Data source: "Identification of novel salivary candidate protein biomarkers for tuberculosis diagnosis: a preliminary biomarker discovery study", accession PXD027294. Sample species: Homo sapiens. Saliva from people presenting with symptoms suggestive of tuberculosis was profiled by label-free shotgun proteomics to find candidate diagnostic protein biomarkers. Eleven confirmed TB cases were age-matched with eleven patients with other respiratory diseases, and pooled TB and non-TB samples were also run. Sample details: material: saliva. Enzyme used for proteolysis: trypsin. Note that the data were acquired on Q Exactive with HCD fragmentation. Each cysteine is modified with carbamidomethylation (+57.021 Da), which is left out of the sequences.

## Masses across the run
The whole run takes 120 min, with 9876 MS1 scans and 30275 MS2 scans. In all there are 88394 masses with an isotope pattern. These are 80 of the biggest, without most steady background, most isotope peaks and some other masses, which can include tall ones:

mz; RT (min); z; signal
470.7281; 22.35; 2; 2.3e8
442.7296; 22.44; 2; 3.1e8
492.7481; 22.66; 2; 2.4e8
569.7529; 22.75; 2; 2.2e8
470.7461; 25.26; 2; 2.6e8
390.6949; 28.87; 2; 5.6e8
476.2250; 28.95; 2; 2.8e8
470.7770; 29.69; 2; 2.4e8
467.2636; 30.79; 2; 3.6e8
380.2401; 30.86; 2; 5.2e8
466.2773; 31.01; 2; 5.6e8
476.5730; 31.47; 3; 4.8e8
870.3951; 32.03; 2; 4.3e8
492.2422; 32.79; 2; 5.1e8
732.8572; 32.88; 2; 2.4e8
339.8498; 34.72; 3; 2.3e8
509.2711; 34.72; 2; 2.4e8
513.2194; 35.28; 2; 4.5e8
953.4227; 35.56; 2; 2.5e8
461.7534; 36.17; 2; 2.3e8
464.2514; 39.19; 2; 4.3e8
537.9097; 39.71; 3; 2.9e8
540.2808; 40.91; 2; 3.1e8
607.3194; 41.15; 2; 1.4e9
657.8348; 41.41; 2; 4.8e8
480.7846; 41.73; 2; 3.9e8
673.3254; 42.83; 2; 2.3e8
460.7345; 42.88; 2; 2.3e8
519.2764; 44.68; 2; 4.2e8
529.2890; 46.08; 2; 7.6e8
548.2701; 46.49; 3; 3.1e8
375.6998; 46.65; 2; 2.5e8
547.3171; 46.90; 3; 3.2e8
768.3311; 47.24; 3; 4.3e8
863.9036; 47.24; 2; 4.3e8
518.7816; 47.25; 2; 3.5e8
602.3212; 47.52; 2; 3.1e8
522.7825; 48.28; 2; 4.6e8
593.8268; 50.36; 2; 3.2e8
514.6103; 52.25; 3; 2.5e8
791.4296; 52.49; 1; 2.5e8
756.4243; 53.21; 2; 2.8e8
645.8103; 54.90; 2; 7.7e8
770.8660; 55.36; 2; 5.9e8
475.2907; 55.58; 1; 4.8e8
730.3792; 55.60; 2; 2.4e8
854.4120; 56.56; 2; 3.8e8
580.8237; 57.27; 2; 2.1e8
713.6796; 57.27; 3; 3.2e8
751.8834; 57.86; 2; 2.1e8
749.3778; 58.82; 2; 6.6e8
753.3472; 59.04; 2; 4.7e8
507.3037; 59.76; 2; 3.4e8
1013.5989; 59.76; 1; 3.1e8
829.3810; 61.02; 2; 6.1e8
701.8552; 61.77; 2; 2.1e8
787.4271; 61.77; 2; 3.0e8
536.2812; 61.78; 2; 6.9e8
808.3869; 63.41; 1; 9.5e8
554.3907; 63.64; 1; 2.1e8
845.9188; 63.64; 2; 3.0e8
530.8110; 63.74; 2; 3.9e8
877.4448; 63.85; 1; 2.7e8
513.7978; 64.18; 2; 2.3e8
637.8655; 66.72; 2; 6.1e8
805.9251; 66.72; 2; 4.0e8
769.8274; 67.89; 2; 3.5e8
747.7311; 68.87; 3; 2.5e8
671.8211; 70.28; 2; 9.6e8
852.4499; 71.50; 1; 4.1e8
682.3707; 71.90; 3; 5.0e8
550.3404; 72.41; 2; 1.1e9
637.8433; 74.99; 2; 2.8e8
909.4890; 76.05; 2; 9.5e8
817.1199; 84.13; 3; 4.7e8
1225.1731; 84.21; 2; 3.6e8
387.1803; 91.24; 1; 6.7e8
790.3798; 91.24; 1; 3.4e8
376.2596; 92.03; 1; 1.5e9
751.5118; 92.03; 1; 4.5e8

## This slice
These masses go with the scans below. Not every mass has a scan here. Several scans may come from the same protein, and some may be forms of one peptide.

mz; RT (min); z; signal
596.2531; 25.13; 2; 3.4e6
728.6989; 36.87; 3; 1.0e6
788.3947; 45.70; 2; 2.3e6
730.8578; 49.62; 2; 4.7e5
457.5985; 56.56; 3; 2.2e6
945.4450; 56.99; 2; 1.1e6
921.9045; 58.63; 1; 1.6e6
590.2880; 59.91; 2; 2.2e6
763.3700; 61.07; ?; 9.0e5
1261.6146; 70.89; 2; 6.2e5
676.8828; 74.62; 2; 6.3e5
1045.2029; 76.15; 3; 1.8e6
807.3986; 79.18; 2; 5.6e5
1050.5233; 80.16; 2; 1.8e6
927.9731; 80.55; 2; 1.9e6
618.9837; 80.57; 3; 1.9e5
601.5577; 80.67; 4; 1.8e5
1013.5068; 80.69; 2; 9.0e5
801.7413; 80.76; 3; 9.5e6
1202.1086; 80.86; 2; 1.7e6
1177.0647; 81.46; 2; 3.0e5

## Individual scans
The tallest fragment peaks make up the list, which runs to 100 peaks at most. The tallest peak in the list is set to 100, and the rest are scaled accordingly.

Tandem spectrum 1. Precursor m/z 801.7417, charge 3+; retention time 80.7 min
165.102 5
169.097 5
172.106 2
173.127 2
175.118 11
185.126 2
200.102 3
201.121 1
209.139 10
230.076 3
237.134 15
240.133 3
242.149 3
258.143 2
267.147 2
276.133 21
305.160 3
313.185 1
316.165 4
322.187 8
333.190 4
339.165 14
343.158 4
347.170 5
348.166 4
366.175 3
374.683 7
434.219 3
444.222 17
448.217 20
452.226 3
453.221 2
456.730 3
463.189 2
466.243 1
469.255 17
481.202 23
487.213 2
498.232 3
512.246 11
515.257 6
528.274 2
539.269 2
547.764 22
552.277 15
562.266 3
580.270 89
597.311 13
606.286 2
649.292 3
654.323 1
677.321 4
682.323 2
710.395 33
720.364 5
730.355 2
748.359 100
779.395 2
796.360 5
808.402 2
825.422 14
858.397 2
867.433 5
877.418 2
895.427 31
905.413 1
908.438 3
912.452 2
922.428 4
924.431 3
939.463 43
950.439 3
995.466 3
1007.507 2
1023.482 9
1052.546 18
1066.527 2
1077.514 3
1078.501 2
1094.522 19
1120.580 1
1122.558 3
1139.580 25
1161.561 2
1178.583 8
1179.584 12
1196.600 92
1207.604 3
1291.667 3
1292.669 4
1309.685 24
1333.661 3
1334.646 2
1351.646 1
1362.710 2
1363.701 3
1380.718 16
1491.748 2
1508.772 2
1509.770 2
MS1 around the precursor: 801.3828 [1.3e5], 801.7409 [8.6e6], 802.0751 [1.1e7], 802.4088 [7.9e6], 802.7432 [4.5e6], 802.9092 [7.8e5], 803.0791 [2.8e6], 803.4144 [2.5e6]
Suggested sequence: HVEDVPAFQALGSLNDLQFFR
Est. probability: 0.99
Source protein: Zinc-alpha-2-glycoprotein (AZGP1, P25311)
Peak assignments:
- 175.118: y1
- 322.187: y2
- 469.255: y3
- 597.311: y4
- 710.395: y5
- 825.422: y6
- 939.463: y7
- 1052.546: y8
- 1139.580: y9
- 1196.600: y10
- 1309.685: y11
- 1380.718: y12
- 1508.772: y13
- 237.134: b2
- 366.175: b3
- 481.202: b4
- 580.270: b5
- 677.321: b6
- 339.165: b6(2+)
- 748.359: b7
- 374.683: b7(2+)
- 895.427: b8
- 448.217: b8(2+)
- 1023.482: b9
- 512.246: b9(2+)
- 1094.522: b10
- 547.764: b10(2+)
- 1207.604: b11
- 1351.646: b13
- 305.160: y2-17
- 452.226: y3-17
- 808.402: y6-17
- 1122.558: y9-17
- 1178.583: y10-18
- 1179.584: y10-17
- 1291.667: y11-18
- 1292.669: y11-17
- 1362.710: y12-18
- 1363.701: y12-17
- 1491.748: y13-17
- 348.166: b3-18
- 463.189: b4-18
- 730.355: b7-18
- 877.418: b8-18
- 209.139: a2
- 552.277: a5
- 720.364: a7
- 867.433: a8
- 1066.527: a10
- 169.097: int PA
- 172.106: int QA-28
- 173.127: int SL-28
- 185.126: int AL
- 200.102: int QA
- 201.121: int SL
- 230.076: int ND
- 240.133: int LGS-18
- 242.149: int LQ
- 258.143: int LGS
- 276.133: int FQ
- 313.185: int QAL
- 316.165: int PAF
- 343.158: int LND
- 347.170: int AFQ
- 444.222: int PAFQ
- 515.257: int PAFQA
- 1509.770: y13 M+1

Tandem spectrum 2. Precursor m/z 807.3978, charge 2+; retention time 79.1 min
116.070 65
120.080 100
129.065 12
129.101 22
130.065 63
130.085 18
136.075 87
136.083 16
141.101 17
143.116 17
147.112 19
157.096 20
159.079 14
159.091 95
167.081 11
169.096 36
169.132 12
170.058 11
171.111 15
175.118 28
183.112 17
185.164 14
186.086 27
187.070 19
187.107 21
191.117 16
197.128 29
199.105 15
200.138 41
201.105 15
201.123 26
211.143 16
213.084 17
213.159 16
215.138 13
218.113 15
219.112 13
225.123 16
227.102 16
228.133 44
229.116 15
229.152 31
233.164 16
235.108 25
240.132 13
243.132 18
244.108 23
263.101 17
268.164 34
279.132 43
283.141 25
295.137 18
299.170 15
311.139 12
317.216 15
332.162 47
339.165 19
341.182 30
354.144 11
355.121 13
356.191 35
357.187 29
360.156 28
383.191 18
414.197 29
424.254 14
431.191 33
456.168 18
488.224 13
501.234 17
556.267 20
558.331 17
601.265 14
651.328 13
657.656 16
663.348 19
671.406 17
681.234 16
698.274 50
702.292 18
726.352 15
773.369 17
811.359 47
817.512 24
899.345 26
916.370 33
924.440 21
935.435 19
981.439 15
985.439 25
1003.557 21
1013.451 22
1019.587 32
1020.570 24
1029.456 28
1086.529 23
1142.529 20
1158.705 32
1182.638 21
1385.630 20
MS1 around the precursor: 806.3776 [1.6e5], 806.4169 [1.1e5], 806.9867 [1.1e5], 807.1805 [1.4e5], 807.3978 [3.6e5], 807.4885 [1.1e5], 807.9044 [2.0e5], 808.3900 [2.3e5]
Suggested sequence: FAPDNEQNILWGLP
Est. probability: 0.75
Source protein: Protein LEG1 homolog (LEG1, Q6P5S2), if the peptide is right
Peak assignments:
- 116.070: y1
- 229.152: y2
- 219.112: b2
- 431.191: b4
- 916.370: b8
- 1029.456: b9
- 1142.529: b10
- 1385.630: b12
- 211.143: y2-18
- 268.164: y3-18
- 201.105: b2-18
- 899.345: b8-17
- 191.117: a2
- 356.191: int QNI
- 357.187: int LWG
- 456.168: int PDNE
- 120.080: immonium F
- 159.091: immonium W

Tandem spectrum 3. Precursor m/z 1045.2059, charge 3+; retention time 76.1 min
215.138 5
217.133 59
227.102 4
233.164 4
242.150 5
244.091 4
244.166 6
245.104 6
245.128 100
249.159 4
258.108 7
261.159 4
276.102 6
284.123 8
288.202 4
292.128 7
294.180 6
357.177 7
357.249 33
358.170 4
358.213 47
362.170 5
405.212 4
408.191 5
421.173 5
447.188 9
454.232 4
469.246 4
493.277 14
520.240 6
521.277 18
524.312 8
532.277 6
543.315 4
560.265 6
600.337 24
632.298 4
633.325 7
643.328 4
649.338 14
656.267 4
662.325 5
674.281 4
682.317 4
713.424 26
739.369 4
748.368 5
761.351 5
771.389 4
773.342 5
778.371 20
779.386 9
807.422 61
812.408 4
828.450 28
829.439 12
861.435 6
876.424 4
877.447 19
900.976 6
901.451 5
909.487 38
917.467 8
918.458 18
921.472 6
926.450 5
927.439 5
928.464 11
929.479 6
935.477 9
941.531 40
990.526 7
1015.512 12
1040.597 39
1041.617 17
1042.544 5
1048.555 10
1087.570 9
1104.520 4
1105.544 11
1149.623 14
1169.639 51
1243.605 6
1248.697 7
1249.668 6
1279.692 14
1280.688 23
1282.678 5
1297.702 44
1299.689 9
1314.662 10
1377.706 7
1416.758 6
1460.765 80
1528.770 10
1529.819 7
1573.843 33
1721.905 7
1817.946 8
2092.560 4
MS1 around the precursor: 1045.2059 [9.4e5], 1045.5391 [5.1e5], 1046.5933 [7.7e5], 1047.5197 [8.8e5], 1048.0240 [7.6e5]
Suggested sequence: NLNSNWFPAGSKPFIYQEVIDLGGEPIK
Est. probability: 0.90
Source protein: Alpha-amylase 2B (AMY2B, P19961) (or a close relative)
Peak assignments:
- 357.249: y3
- 543.315: y5
- 600.337: y6
- 713.424: y7
- 828.450: y8
- 941.531: y9
- 1040.597: y10
- 1169.639: y11
- 1297.702: y12
- 1460.765: y13
- 1573.843: y14
- 1817.946: y16
- 909.487: y16(2+)
- 1279.692: y12-18
- 1280.688: y12-17
- 900.976: y16-17(2+)
- 244.091: int GGE
- 284.123: int GEP
- 357.177: int QEV
- 358.213: int PFI
- 405.212: int IYQ
- 421.173: int YQE
- 520.240: int YQEV
- 521.277: int PFIY
- 649.338: int PFIYQ

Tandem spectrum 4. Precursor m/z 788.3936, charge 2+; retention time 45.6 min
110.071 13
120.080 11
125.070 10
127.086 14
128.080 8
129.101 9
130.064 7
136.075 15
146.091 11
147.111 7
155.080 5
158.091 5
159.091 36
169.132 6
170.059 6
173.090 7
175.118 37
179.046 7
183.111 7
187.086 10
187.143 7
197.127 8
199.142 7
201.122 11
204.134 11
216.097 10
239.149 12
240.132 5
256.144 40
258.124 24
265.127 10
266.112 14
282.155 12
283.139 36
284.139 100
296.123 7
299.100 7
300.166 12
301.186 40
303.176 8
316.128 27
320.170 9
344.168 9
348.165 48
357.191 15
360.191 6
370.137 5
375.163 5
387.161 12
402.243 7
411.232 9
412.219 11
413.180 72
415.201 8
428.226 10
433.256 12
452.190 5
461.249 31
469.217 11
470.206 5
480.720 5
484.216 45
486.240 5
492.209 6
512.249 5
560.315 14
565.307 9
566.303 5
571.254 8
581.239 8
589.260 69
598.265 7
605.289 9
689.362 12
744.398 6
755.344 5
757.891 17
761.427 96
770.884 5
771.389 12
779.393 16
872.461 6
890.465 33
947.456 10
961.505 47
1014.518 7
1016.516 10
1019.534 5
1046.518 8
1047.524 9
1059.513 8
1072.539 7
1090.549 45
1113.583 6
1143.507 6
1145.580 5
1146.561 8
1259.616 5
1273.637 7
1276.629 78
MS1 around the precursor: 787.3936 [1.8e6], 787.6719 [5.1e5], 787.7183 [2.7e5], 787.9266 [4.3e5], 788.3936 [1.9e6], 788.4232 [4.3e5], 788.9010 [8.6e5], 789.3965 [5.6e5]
Suggested sequence: QK[Carbamyl]WEAEPVYVQR
Est. probability: 0.80
Alternative assignments: [Carbamyl]-QKWEAEPVYVQR (0.05)
Source protein: Zinc-alpha-2-glycoprotein (AZGP1, P25311)
Peak assignments for the leading candidate:
- 175.118: y1
- 303.176: y2
- 402.243: y3
- 565.307: y4
- 761.427: y6
- 890.465: y7
- 961.505: y8
- 1090.549: y9
- 1276.629: y10
- 300.166: b2
- 486.240: b3
- 158.091: y1-17
- 744.398: y6-17
- 872.461: y7-18
- 1072.539: y9-18
- 282.155: b2-18
- 283.139: b2-17
- 469.217: b3-17
- 598.265: b4-17
- 779.393: prec-18(2+)
- 360.191: int PVY
- 136.075: immonium Y
- 159.091: immonium W

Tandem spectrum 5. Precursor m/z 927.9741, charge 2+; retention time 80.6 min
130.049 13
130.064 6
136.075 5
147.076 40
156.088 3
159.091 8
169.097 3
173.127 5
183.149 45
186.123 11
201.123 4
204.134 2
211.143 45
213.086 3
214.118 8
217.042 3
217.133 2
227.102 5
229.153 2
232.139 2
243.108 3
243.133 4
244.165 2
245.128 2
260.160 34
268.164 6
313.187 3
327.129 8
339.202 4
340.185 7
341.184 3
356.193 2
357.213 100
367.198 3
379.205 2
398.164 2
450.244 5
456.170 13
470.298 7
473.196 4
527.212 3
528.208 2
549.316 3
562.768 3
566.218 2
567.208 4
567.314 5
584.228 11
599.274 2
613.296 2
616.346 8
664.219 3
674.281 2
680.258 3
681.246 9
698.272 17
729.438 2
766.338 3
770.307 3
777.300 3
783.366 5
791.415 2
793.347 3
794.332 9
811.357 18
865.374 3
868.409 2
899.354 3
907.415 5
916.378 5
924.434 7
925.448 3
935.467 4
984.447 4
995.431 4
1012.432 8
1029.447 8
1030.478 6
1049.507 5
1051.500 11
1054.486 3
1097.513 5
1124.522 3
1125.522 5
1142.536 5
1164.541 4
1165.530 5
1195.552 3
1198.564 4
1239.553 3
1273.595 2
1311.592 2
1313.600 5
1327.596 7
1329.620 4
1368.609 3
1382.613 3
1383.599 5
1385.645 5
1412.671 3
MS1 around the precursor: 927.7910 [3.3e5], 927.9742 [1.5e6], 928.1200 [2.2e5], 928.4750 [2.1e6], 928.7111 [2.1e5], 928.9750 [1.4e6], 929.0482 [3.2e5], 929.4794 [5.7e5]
Suggested sequence: FAPDNEQNILWGLPLQ
Est. probability: 0.99
Source protein: Protein LEG1 homolog (LEG1, Q6P5S2)
Peak assignments:
- 147.076: y1
- 260.160: y2
- 357.213: y3
- 470.298: y4
- 674.281: b6
- 916.378: b8
- 1142.536: b10
- 1385.645: b12
- 130.049: y1-17
- 243.133: y2-17
- 339.202: y3-18
- 340.185: y3-17
- 528.208: b5-17
- 899.354: b8-17
- 1012.432: b9-17
- 1125.522: b10-17
- 1311.592: b11-17
- 1368.609: b12-17
- 268.164: int GLP
- 327.129: int PDN
- 356.193: int QNI
- 398.164: int APDN
- 456.170: int PDNE
- 584.228: int PDNEQ
- 698.272: int PDNEQN
- 159.091: immonium W

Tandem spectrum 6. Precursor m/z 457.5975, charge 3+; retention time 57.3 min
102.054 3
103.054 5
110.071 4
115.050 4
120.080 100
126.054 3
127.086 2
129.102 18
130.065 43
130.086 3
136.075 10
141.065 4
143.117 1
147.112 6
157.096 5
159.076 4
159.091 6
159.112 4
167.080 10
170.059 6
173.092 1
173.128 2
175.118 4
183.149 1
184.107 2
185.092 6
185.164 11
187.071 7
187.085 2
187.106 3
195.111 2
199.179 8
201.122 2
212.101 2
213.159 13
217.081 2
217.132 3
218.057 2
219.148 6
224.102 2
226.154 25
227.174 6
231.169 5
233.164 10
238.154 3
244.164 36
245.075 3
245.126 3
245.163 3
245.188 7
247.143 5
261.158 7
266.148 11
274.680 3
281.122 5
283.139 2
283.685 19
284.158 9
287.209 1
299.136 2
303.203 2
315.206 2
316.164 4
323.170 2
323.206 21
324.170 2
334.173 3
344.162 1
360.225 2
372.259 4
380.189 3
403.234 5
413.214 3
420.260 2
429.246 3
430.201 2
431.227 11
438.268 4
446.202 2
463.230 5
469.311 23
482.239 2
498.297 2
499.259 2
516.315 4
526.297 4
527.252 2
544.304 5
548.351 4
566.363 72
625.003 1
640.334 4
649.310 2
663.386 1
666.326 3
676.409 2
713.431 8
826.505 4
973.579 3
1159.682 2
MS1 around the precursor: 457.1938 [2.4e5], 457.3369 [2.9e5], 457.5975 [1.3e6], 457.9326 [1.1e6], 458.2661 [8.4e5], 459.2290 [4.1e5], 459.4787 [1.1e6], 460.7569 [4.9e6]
Suggested sequence: GGPSVFLFPPKPK
Est. probability: 0.85
Alternative assignments: GGPSVFIFPPKPK (0.15)
Source protein: Immunoglobulin gamma-1 heavy chain (P0DOX5) (or a close relative)
Peak assignments for the leading candidate:
- 147.112: y1
- 244.164: y2
- 372.259: y3
- 469.311: y4
- 566.363: y5
- 283.685: y5(2+)
- 713.431: y6
- 973.579: y8
- 1159.682: y10
- 115.050: b2
- 212.101: b3
- 299.136: b4
- 129.102: y1-18
- 130.086: y1-17
- 226.154: y2-18
- 281.122: b4-18
- 380.189: b5-18
- 184.107: a3
- 157.096: int PS-28
- 159.112: int SV-28
- 167.080: int PS-18
- 185.092: int PS
- 187.106: int SV
- 195.111: int PP
- 217.132: int FP-28
- 219.148: int VF-28
- 233.164: int FL-28
- 245.126: int FP
- 247.143: int VF
- 261.158: int FL
- 266.148: int PSV-18
- 284.158: int PSV
- 316.164: int SVF-18
- 323.206: int PPK
- 334.173: int SVF
- 360.225: int VFL
- 420.260: int PPKP
- 431.227: int PSVF
- 120.080: immonium F

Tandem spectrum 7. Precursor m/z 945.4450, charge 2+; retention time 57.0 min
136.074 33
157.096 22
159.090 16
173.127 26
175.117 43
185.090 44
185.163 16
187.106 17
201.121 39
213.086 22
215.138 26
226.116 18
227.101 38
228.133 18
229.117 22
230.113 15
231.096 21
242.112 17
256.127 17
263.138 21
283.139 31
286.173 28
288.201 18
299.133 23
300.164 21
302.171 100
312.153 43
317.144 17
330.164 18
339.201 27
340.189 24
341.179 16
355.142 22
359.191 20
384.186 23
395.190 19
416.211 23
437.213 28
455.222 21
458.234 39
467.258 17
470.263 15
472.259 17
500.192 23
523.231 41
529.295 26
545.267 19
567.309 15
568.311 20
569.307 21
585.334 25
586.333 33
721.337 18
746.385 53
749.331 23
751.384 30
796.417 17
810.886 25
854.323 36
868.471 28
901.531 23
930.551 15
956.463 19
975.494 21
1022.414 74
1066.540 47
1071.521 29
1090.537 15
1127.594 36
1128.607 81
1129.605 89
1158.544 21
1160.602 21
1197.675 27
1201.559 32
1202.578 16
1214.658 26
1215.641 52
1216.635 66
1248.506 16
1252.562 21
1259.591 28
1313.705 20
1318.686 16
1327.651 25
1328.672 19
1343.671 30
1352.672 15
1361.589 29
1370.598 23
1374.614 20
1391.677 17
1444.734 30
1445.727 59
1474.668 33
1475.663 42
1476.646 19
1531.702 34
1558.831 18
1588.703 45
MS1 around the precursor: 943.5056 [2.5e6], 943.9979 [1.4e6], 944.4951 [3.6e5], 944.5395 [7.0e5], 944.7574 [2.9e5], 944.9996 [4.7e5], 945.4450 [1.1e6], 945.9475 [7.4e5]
Suggested sequence: THTCPPCPAPELLGGPSV
Est. probability: 0.90
Source protein: Immunoglobulin gamma-1 heavy chain (P0DOX5) (or a close relative)
Peak assignments:
- 302.171: y3
- 359.191: y4
- 416.211: y5
- 529.295: y6
- 868.471: y9
- 500.192: b4
- 854.323: b7
- 1022.414: b9
- 1248.506: b11
- 1361.589: b12
- 1474.668: b13
- 1531.702: b14
- 1588.703: b15
- 187.106: y2-18
- 341.179: y4-18
- 1475.663: b13 M+1

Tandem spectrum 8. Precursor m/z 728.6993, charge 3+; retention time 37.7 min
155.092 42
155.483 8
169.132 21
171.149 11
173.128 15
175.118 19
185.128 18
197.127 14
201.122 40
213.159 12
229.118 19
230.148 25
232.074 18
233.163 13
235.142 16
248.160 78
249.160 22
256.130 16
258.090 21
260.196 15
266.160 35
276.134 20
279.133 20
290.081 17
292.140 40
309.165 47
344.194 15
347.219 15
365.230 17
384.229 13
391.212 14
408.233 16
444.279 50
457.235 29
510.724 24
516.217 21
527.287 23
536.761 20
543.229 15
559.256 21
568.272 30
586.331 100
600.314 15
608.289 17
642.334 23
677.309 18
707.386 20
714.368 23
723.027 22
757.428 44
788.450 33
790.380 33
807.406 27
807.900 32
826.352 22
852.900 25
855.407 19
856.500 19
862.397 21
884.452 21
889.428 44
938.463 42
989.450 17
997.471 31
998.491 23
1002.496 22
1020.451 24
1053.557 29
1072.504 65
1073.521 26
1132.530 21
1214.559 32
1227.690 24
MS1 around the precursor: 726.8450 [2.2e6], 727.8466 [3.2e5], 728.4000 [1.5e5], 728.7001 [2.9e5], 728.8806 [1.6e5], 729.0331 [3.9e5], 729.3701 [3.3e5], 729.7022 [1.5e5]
Suggested sequence: none found

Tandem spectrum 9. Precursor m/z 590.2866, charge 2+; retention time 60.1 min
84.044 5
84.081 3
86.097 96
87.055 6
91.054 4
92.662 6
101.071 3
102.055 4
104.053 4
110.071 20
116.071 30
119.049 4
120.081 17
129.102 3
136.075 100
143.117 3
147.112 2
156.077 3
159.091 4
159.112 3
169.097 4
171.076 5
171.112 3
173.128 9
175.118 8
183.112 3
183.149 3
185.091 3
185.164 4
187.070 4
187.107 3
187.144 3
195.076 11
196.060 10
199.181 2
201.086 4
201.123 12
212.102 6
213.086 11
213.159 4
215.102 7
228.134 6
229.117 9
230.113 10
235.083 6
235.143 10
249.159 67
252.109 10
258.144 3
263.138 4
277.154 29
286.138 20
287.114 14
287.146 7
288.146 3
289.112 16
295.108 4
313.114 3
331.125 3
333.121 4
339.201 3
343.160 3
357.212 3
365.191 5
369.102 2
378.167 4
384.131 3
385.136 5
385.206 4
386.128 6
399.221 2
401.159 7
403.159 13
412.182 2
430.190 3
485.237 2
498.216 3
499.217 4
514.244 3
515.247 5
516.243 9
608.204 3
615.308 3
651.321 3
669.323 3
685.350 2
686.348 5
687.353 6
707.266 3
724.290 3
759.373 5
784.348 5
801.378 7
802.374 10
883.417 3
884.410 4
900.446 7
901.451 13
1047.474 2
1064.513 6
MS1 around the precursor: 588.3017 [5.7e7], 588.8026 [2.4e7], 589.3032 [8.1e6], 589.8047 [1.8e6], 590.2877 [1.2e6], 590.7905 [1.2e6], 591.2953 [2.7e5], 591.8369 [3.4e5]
Suggested sequence: VENSMYIINP
Est. probability: 0.70
Source protein: Protein LEG1 homolog (LEG1, Q6P5S2), if the peptide is right
Peak assignments:
- 116.071: y1
- 230.113: y2
- 229.117: b2
- 343.160: b3
- 430.190: b4
- 724.290: b6
- 1064.513: b9
- 212.102: y2-18
- 213.086: y2-17
- 412.182: b4-18
- 707.266: b6-17
- 1047.474: b9-17
- 201.123: a2
- 313.114: int ENS-18
- 331.125: int ENS
- 333.121: int NSM
- 84.044: immonium E-18
- 86.097: immonium L/I
- 87.055: immonium N
- 102.055: immonium E
- 104.053: immonium M
- 136.075: immonium Y

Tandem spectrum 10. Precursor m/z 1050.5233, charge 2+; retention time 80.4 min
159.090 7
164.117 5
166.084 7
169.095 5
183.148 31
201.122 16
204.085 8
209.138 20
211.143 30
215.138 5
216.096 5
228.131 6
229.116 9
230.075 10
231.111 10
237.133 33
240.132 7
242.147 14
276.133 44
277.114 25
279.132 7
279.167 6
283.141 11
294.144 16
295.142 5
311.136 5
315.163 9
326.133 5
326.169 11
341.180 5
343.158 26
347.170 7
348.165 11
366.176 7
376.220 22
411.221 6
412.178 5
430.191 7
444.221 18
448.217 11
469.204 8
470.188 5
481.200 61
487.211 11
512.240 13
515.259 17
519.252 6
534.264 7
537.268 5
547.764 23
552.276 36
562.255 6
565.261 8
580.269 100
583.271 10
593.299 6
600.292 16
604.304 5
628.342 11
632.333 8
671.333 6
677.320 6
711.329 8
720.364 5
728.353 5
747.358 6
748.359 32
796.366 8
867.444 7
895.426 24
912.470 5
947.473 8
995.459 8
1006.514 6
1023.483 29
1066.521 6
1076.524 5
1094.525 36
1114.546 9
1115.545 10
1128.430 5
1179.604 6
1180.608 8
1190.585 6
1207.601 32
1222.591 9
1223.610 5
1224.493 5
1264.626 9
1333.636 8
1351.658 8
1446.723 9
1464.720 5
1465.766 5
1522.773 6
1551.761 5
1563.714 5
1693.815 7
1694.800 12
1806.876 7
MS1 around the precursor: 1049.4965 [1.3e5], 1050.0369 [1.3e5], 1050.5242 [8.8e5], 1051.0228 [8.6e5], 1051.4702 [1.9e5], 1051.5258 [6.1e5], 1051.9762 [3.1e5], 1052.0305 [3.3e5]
Relative to scan 1, this peptide measures about 303.17 Da lighter. Shared peaks include that scan's b7, b8, b9, b9(2+), b10, b10(2+), b11 and b13. Shifted by that mass: scan 1's y3 to 166.084 (y1 here), y4 to 294.144 (y2 here), y11 to 1006.514 (y9 here).
Suggested sequence: HVEDVPAFQALGSLNDLQF
Est. probability: 0.99
Source protein: Zinc-alpha-2-glycoprotein (AZGP1, P25311)
Peak assignments:
- 166.084: y1
- 294.144: y2
- 1006.514: y9
- 237.133: b2
- 366.176: b3
- 481.200: b4
- 580.269: b5
- 677.320: b6
- 748.359: b7
- 895.426: b8
- 1023.483: b9
- 512.240: b9(2+)
- 1094.525: b10
- 547.764: b10(2+)
- 1207.601: b11
- 604.304: b11(2+)
- 1264.626: b12
- 1351.658: b13
- 1693.815: b16
- 1806.876: b17
- 276.133: y2-18
- 277.114: y2-17
- 348.165: b3-18
- 562.255: b5-18
- 1190.585: b11-17
- 1333.636: b13-18
- 1446.723: b14-18
- 209.138: a2
- 552.276: a5
- 720.364: a7
- 1066.521: a10
- 1179.604: a11
- 169.095: int PA
- 201.122: int SL
- 228.131: int LN
- 229.116: int VE
- 230.075: int ND
- 242.147: int LQ
- 315.163: int SLN
- 343.158: int LND
- 347.170: int AFQ
- 430.191: int SLND
- 444.221: int PAFQ
- 515.259: int PAFQA
- 628.342: int PAFQAL
- 1180.608: a11 M+1

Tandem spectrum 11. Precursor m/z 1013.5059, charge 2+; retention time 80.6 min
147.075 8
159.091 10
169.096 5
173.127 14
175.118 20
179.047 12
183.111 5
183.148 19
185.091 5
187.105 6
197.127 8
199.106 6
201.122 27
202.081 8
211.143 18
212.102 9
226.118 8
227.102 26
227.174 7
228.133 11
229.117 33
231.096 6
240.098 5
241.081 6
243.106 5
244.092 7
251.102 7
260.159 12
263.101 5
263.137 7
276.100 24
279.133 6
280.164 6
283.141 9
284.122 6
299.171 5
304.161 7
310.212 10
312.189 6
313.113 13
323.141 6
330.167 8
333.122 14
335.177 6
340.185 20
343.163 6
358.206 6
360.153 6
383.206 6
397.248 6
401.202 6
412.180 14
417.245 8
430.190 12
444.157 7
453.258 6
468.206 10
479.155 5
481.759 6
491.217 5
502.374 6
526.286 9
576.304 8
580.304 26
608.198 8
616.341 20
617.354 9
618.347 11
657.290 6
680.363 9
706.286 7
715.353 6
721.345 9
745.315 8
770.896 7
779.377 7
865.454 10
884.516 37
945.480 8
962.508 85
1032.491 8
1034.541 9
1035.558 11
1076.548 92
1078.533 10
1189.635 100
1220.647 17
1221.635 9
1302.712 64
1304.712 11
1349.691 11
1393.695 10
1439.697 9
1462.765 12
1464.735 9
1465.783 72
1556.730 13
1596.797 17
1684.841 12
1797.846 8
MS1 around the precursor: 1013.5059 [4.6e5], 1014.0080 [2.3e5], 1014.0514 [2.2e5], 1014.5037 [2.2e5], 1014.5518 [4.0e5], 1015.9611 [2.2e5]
Suggested sequence: VENSMYIINPWVYLER
Est. probability: 0.99
Source protein: Protein LEG1 homolog (LEG1, Q6P5S2)
Peak assignments:
- 175.118: y1
- 304.161: y2
- 417.245: y3
- 580.304: y4
- 865.454: y6
- 962.508: y7
- 1076.548: y8
- 1189.635: y9
- 1302.712: y10
- 1465.783: y11
- 1596.797: y12
- 229.117: b2
- 343.163: b3
- 430.190: b4
- 945.480: y7-17
- 412.180: b4-18
- 706.286: b6-18
- 201.122: a2
- 202.081: int NS
- 212.102: int NP
- 227.174: int II
- 228.133: int IN
- 244.092: int EN
- 263.137: int VY
- 333.122: int NSM
- 383.206: int PWV
- 159.091: immonium W

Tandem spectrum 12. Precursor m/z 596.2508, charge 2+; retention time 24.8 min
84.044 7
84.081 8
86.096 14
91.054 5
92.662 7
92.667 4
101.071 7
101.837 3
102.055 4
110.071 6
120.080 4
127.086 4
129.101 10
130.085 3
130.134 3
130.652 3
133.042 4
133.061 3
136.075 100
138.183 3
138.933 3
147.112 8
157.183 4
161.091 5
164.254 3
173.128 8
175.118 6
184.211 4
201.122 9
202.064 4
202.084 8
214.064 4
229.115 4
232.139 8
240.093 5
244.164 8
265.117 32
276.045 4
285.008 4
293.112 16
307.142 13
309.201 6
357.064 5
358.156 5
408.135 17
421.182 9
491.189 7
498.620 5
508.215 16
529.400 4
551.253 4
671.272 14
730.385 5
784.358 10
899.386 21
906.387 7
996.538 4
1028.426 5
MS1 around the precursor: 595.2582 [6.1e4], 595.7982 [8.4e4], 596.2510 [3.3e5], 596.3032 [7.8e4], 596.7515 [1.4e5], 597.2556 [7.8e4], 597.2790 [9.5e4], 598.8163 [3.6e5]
Suggested sequence: YEDLYSNCK
Est. probability: 0.99
Source protein: Cysteine-rich secretory protein 3 (CRISP3, P54108)
Peak assignments:
- 147.112: y1
- 307.142: y2
- 421.182: y3
- 508.215: y4
- 671.272: y5
- 784.358: y6
- 899.386: y7
- 1028.426: y8
- 293.112: b2
- 408.135: b3
- 129.101: y1-18
- 130.085: y1-17
- 491.189: y4-17
- 265.117: a2
- 201.122: int DL-28
- 229.115: int DL
- 358.156: int EDL
- 84.044: immonium E-18
- 84.081: immonium K-17
- 86.096: immonium L/I
- 102.055: immonium E
- 133.042: immonium C(cam)
- 136.075: immonium Y

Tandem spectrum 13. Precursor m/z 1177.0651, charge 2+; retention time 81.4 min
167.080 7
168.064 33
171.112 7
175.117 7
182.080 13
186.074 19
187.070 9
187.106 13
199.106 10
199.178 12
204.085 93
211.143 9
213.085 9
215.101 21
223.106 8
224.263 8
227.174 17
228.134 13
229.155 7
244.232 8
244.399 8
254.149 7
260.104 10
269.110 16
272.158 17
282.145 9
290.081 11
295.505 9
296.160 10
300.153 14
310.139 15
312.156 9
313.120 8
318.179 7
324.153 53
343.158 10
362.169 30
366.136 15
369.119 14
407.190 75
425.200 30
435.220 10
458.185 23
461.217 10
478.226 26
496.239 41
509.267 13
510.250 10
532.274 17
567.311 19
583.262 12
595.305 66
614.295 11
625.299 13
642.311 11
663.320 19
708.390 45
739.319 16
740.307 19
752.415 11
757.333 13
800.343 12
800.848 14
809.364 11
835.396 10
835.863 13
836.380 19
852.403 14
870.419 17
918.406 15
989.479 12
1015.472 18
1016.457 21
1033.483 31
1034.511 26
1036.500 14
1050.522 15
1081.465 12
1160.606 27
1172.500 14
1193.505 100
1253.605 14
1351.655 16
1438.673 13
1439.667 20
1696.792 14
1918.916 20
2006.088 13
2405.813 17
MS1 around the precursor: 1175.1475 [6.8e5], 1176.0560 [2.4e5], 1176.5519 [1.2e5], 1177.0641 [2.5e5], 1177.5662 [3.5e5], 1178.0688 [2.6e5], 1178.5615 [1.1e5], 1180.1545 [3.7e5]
Suggested sequence: EGILNDDIYCPPETAVLLASY
Est. probability: 0.90
Source protein: Moesin (MSN, P26038)
Peak assignments:
- 182.080: y1
- 269.110: y2
- 1160.606: y11
- 187.070: b2
- 300.153: b3
- 642.311: b6
- 757.333: b7
- 870.419: b8
- 1033.483: b9
- 1193.505: b10
- 435.220: y4-18
- 282.145: b3-18
- 509.267: b5-18
- 510.250: b5-17
- 739.319: b7-18
- 740.307: b7-17
- 852.403: b8-18
- 1015.472: b9-18
- 1016.457: b9-17
- 272.158: a3
- 324.153: int PPE
- 343.158: int LND
- 425.200: int PPET
- 458.185: int LNDD
- 496.239: int PPETA
- 595.305: int PPETAV

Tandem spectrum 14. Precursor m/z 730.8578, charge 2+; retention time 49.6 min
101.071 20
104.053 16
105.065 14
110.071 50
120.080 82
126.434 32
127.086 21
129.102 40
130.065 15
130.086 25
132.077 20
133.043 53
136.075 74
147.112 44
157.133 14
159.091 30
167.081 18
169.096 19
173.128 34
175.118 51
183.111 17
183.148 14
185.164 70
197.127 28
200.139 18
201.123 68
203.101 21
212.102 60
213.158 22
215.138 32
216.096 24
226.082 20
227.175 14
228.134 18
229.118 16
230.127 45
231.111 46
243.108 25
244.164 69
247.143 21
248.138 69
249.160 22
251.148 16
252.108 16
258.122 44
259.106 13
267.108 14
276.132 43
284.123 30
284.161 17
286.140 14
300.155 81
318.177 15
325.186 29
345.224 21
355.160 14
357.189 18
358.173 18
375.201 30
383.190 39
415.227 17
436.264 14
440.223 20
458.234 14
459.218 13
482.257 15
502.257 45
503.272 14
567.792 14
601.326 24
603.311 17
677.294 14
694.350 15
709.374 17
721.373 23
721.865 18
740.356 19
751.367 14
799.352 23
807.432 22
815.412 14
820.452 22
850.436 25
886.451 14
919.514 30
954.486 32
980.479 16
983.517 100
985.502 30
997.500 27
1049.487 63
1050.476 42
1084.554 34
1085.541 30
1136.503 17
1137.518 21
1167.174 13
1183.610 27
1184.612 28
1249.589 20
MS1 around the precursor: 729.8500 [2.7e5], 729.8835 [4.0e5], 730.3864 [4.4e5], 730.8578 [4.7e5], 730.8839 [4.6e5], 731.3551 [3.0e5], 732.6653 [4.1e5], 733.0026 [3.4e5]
Suggested sequence: PNLSPEEAYDLGR
Est. probability: 0.60
Source protein: Proteasome subunit beta type-8 (PSMB8, P28062), if the peptide is right
Peak assignments:
- 175.118: y1
- 345.224: y3
- 694.350: y6
- 1049.487: y9
- 212.102: b2
- 325.186: b3
- 136.075: immonium Y

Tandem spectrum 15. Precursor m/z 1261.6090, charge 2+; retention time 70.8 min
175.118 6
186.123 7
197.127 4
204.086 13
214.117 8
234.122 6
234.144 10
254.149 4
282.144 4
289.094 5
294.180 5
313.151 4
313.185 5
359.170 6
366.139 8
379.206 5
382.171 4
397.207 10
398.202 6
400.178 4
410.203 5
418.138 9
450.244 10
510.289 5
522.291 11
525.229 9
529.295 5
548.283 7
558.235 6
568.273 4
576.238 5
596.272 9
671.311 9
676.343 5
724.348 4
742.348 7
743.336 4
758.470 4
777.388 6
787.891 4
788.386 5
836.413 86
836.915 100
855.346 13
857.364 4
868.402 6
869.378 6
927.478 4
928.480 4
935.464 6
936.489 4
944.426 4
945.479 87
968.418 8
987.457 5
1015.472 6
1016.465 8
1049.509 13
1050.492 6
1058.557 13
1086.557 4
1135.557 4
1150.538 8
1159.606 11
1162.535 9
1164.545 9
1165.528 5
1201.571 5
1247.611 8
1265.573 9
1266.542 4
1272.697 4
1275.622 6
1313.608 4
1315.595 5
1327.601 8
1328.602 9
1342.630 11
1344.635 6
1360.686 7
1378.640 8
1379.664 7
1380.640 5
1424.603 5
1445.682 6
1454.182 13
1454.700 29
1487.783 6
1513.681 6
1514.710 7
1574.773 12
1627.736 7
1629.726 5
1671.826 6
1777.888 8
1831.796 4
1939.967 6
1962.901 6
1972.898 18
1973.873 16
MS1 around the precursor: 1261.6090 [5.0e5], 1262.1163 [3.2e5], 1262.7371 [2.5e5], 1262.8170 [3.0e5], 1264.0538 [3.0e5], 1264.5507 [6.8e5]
Suggested sequence: ENNYKTTPPVLDSDGSFFLYSK
Est. probability: 0.60
Source protein: Immunoglobulin gamma-1 heavy chain (P0DOX5) (or a close relative), if the peptide is right
Peak assignments:
- 234.144: y2
- 397.207: y3
- 510.289: y4
- 1150.538: y10
- 1265.573: y11
- 1378.640: y12
- 1574.773: y14
- 787.891: y14(2+)
- 1671.826: y15
- 836.413: y15(2+)
- 788.386: y14(2+) M+1
- 836.915: y15(2+) M+1

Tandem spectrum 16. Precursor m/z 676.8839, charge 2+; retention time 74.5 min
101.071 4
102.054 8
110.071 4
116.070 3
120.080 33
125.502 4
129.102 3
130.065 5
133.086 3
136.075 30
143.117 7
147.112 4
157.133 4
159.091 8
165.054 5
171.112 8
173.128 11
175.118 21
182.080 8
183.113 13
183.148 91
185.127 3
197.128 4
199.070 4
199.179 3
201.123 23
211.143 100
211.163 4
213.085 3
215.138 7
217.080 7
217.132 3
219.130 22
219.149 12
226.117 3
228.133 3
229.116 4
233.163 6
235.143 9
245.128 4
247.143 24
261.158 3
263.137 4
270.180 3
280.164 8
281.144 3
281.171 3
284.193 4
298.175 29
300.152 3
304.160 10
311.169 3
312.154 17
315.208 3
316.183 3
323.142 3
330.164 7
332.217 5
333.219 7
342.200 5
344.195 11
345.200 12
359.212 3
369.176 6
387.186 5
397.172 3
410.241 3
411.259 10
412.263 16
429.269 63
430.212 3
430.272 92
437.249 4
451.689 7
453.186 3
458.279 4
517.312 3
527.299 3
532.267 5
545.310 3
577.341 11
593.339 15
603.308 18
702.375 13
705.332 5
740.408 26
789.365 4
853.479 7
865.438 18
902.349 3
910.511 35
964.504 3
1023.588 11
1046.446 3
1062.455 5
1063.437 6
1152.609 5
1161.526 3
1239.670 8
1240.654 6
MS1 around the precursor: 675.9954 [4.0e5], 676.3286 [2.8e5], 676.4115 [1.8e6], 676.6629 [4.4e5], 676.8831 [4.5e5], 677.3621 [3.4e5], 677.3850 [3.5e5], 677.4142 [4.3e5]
Suggested sequence: ISELGIFGVYVR
Est. probability: 0.99
Source protein: Glutathione synthetase (GSS, P48637)
Peak assignments:
- 175.118: y1
- 437.249: y3
- 593.339: y5
- 740.408: y6
- 910.511: y8
- 1023.588: y9
- 1239.670: y11
- 201.123: b2
- 330.164: b3
- 183.113: b2-18
- 312.154: b3-18
- 173.128: a2
- 284.193: int LGI
- 300.152: int ELG
- 387.186: int SELG
- 102.054: immonium E
- 120.080: immonium F
- 136.075: immonium Y

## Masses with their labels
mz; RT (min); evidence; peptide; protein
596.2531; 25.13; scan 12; YEDLYSNCK; CRISP3
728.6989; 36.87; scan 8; not assigned; -
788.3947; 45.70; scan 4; QK[Carbamyl]WEAEPVYVQR (site uncertain); AZGP1
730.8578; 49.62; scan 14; PNLSPEEAYDLGR (uncertain); PSMB8, if the peptide is right
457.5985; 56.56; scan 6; GGPSVFLFPPKPK; Immunoglobulin gamma-1 heavy chain (P0DOX5) (or a close relative)
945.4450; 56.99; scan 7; THTCPPCPAPELLGGPSV; Immunoglobulin gamma-1 heavy chain (P0DOX5) (or a close relative)
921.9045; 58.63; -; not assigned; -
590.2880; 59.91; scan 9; VENSMYIINP (uncertain); LEG1, if the peptide is right
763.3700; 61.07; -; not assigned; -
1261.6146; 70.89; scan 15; ENNYKTTPPVLDSDGSFFLYSK (uncertain); Immunoglobulin gamma-1 heavy chain (P0DOX5) (or a close relative), if the peptide is right
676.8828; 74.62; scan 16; ISELGIFGVYVR; GSS
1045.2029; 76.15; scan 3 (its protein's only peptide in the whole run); NLNSNWFPAGSKPFIYQEVIDLGGEPIK; AMY2B (or a close relative) (rests on one peptide)
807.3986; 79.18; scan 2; FAPDNEQNILWGLP (uncertain); LEG1, if the peptide is right
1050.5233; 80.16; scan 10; HVEDVPAFQALGSLNDLQF; AZGP1
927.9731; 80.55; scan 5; FAPDNEQNILWGLPLQ; LEG1
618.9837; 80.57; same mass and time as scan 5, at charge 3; FAPDNEQNILWGLPLQ; LEG1
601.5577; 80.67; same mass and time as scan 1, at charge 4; HVEDVPAFQALGSLNDLQFFR; AZGP1
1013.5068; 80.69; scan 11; VENSMYIINPWVYLER; LEG1
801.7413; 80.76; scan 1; HVEDVPAFQALGSLNDLQFFR; AZGP1
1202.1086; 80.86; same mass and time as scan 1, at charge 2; HVEDVPAFQALGSLNDLQFFR; AZGP1
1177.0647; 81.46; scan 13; EGILNDDIYCPPETAVLLASY; MSN

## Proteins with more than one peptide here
- Scans 1, 4 and 10: 3 peptides of Zinc-alpha-2-glycoprotein (AZGP1, P25311). These scans cover residues 40-60 and 166-177 of its 298 residues.
- Scans 5 and 11: 2 peptides of Protein LEG1 homolog (LEG1, Q6P5S2). These scans cover residues 45-60 and 78-93 of its 330 residues. Scans 2 and 9 may belong here too.
- Scans 6 and 7: 2 peptides of Immunoglobulin gamma-1 heavy chain (P0DOX5). These scans cover residues 225-250 of its 449 residues. Each could also come from a close relative. Scan 15 may belong here too.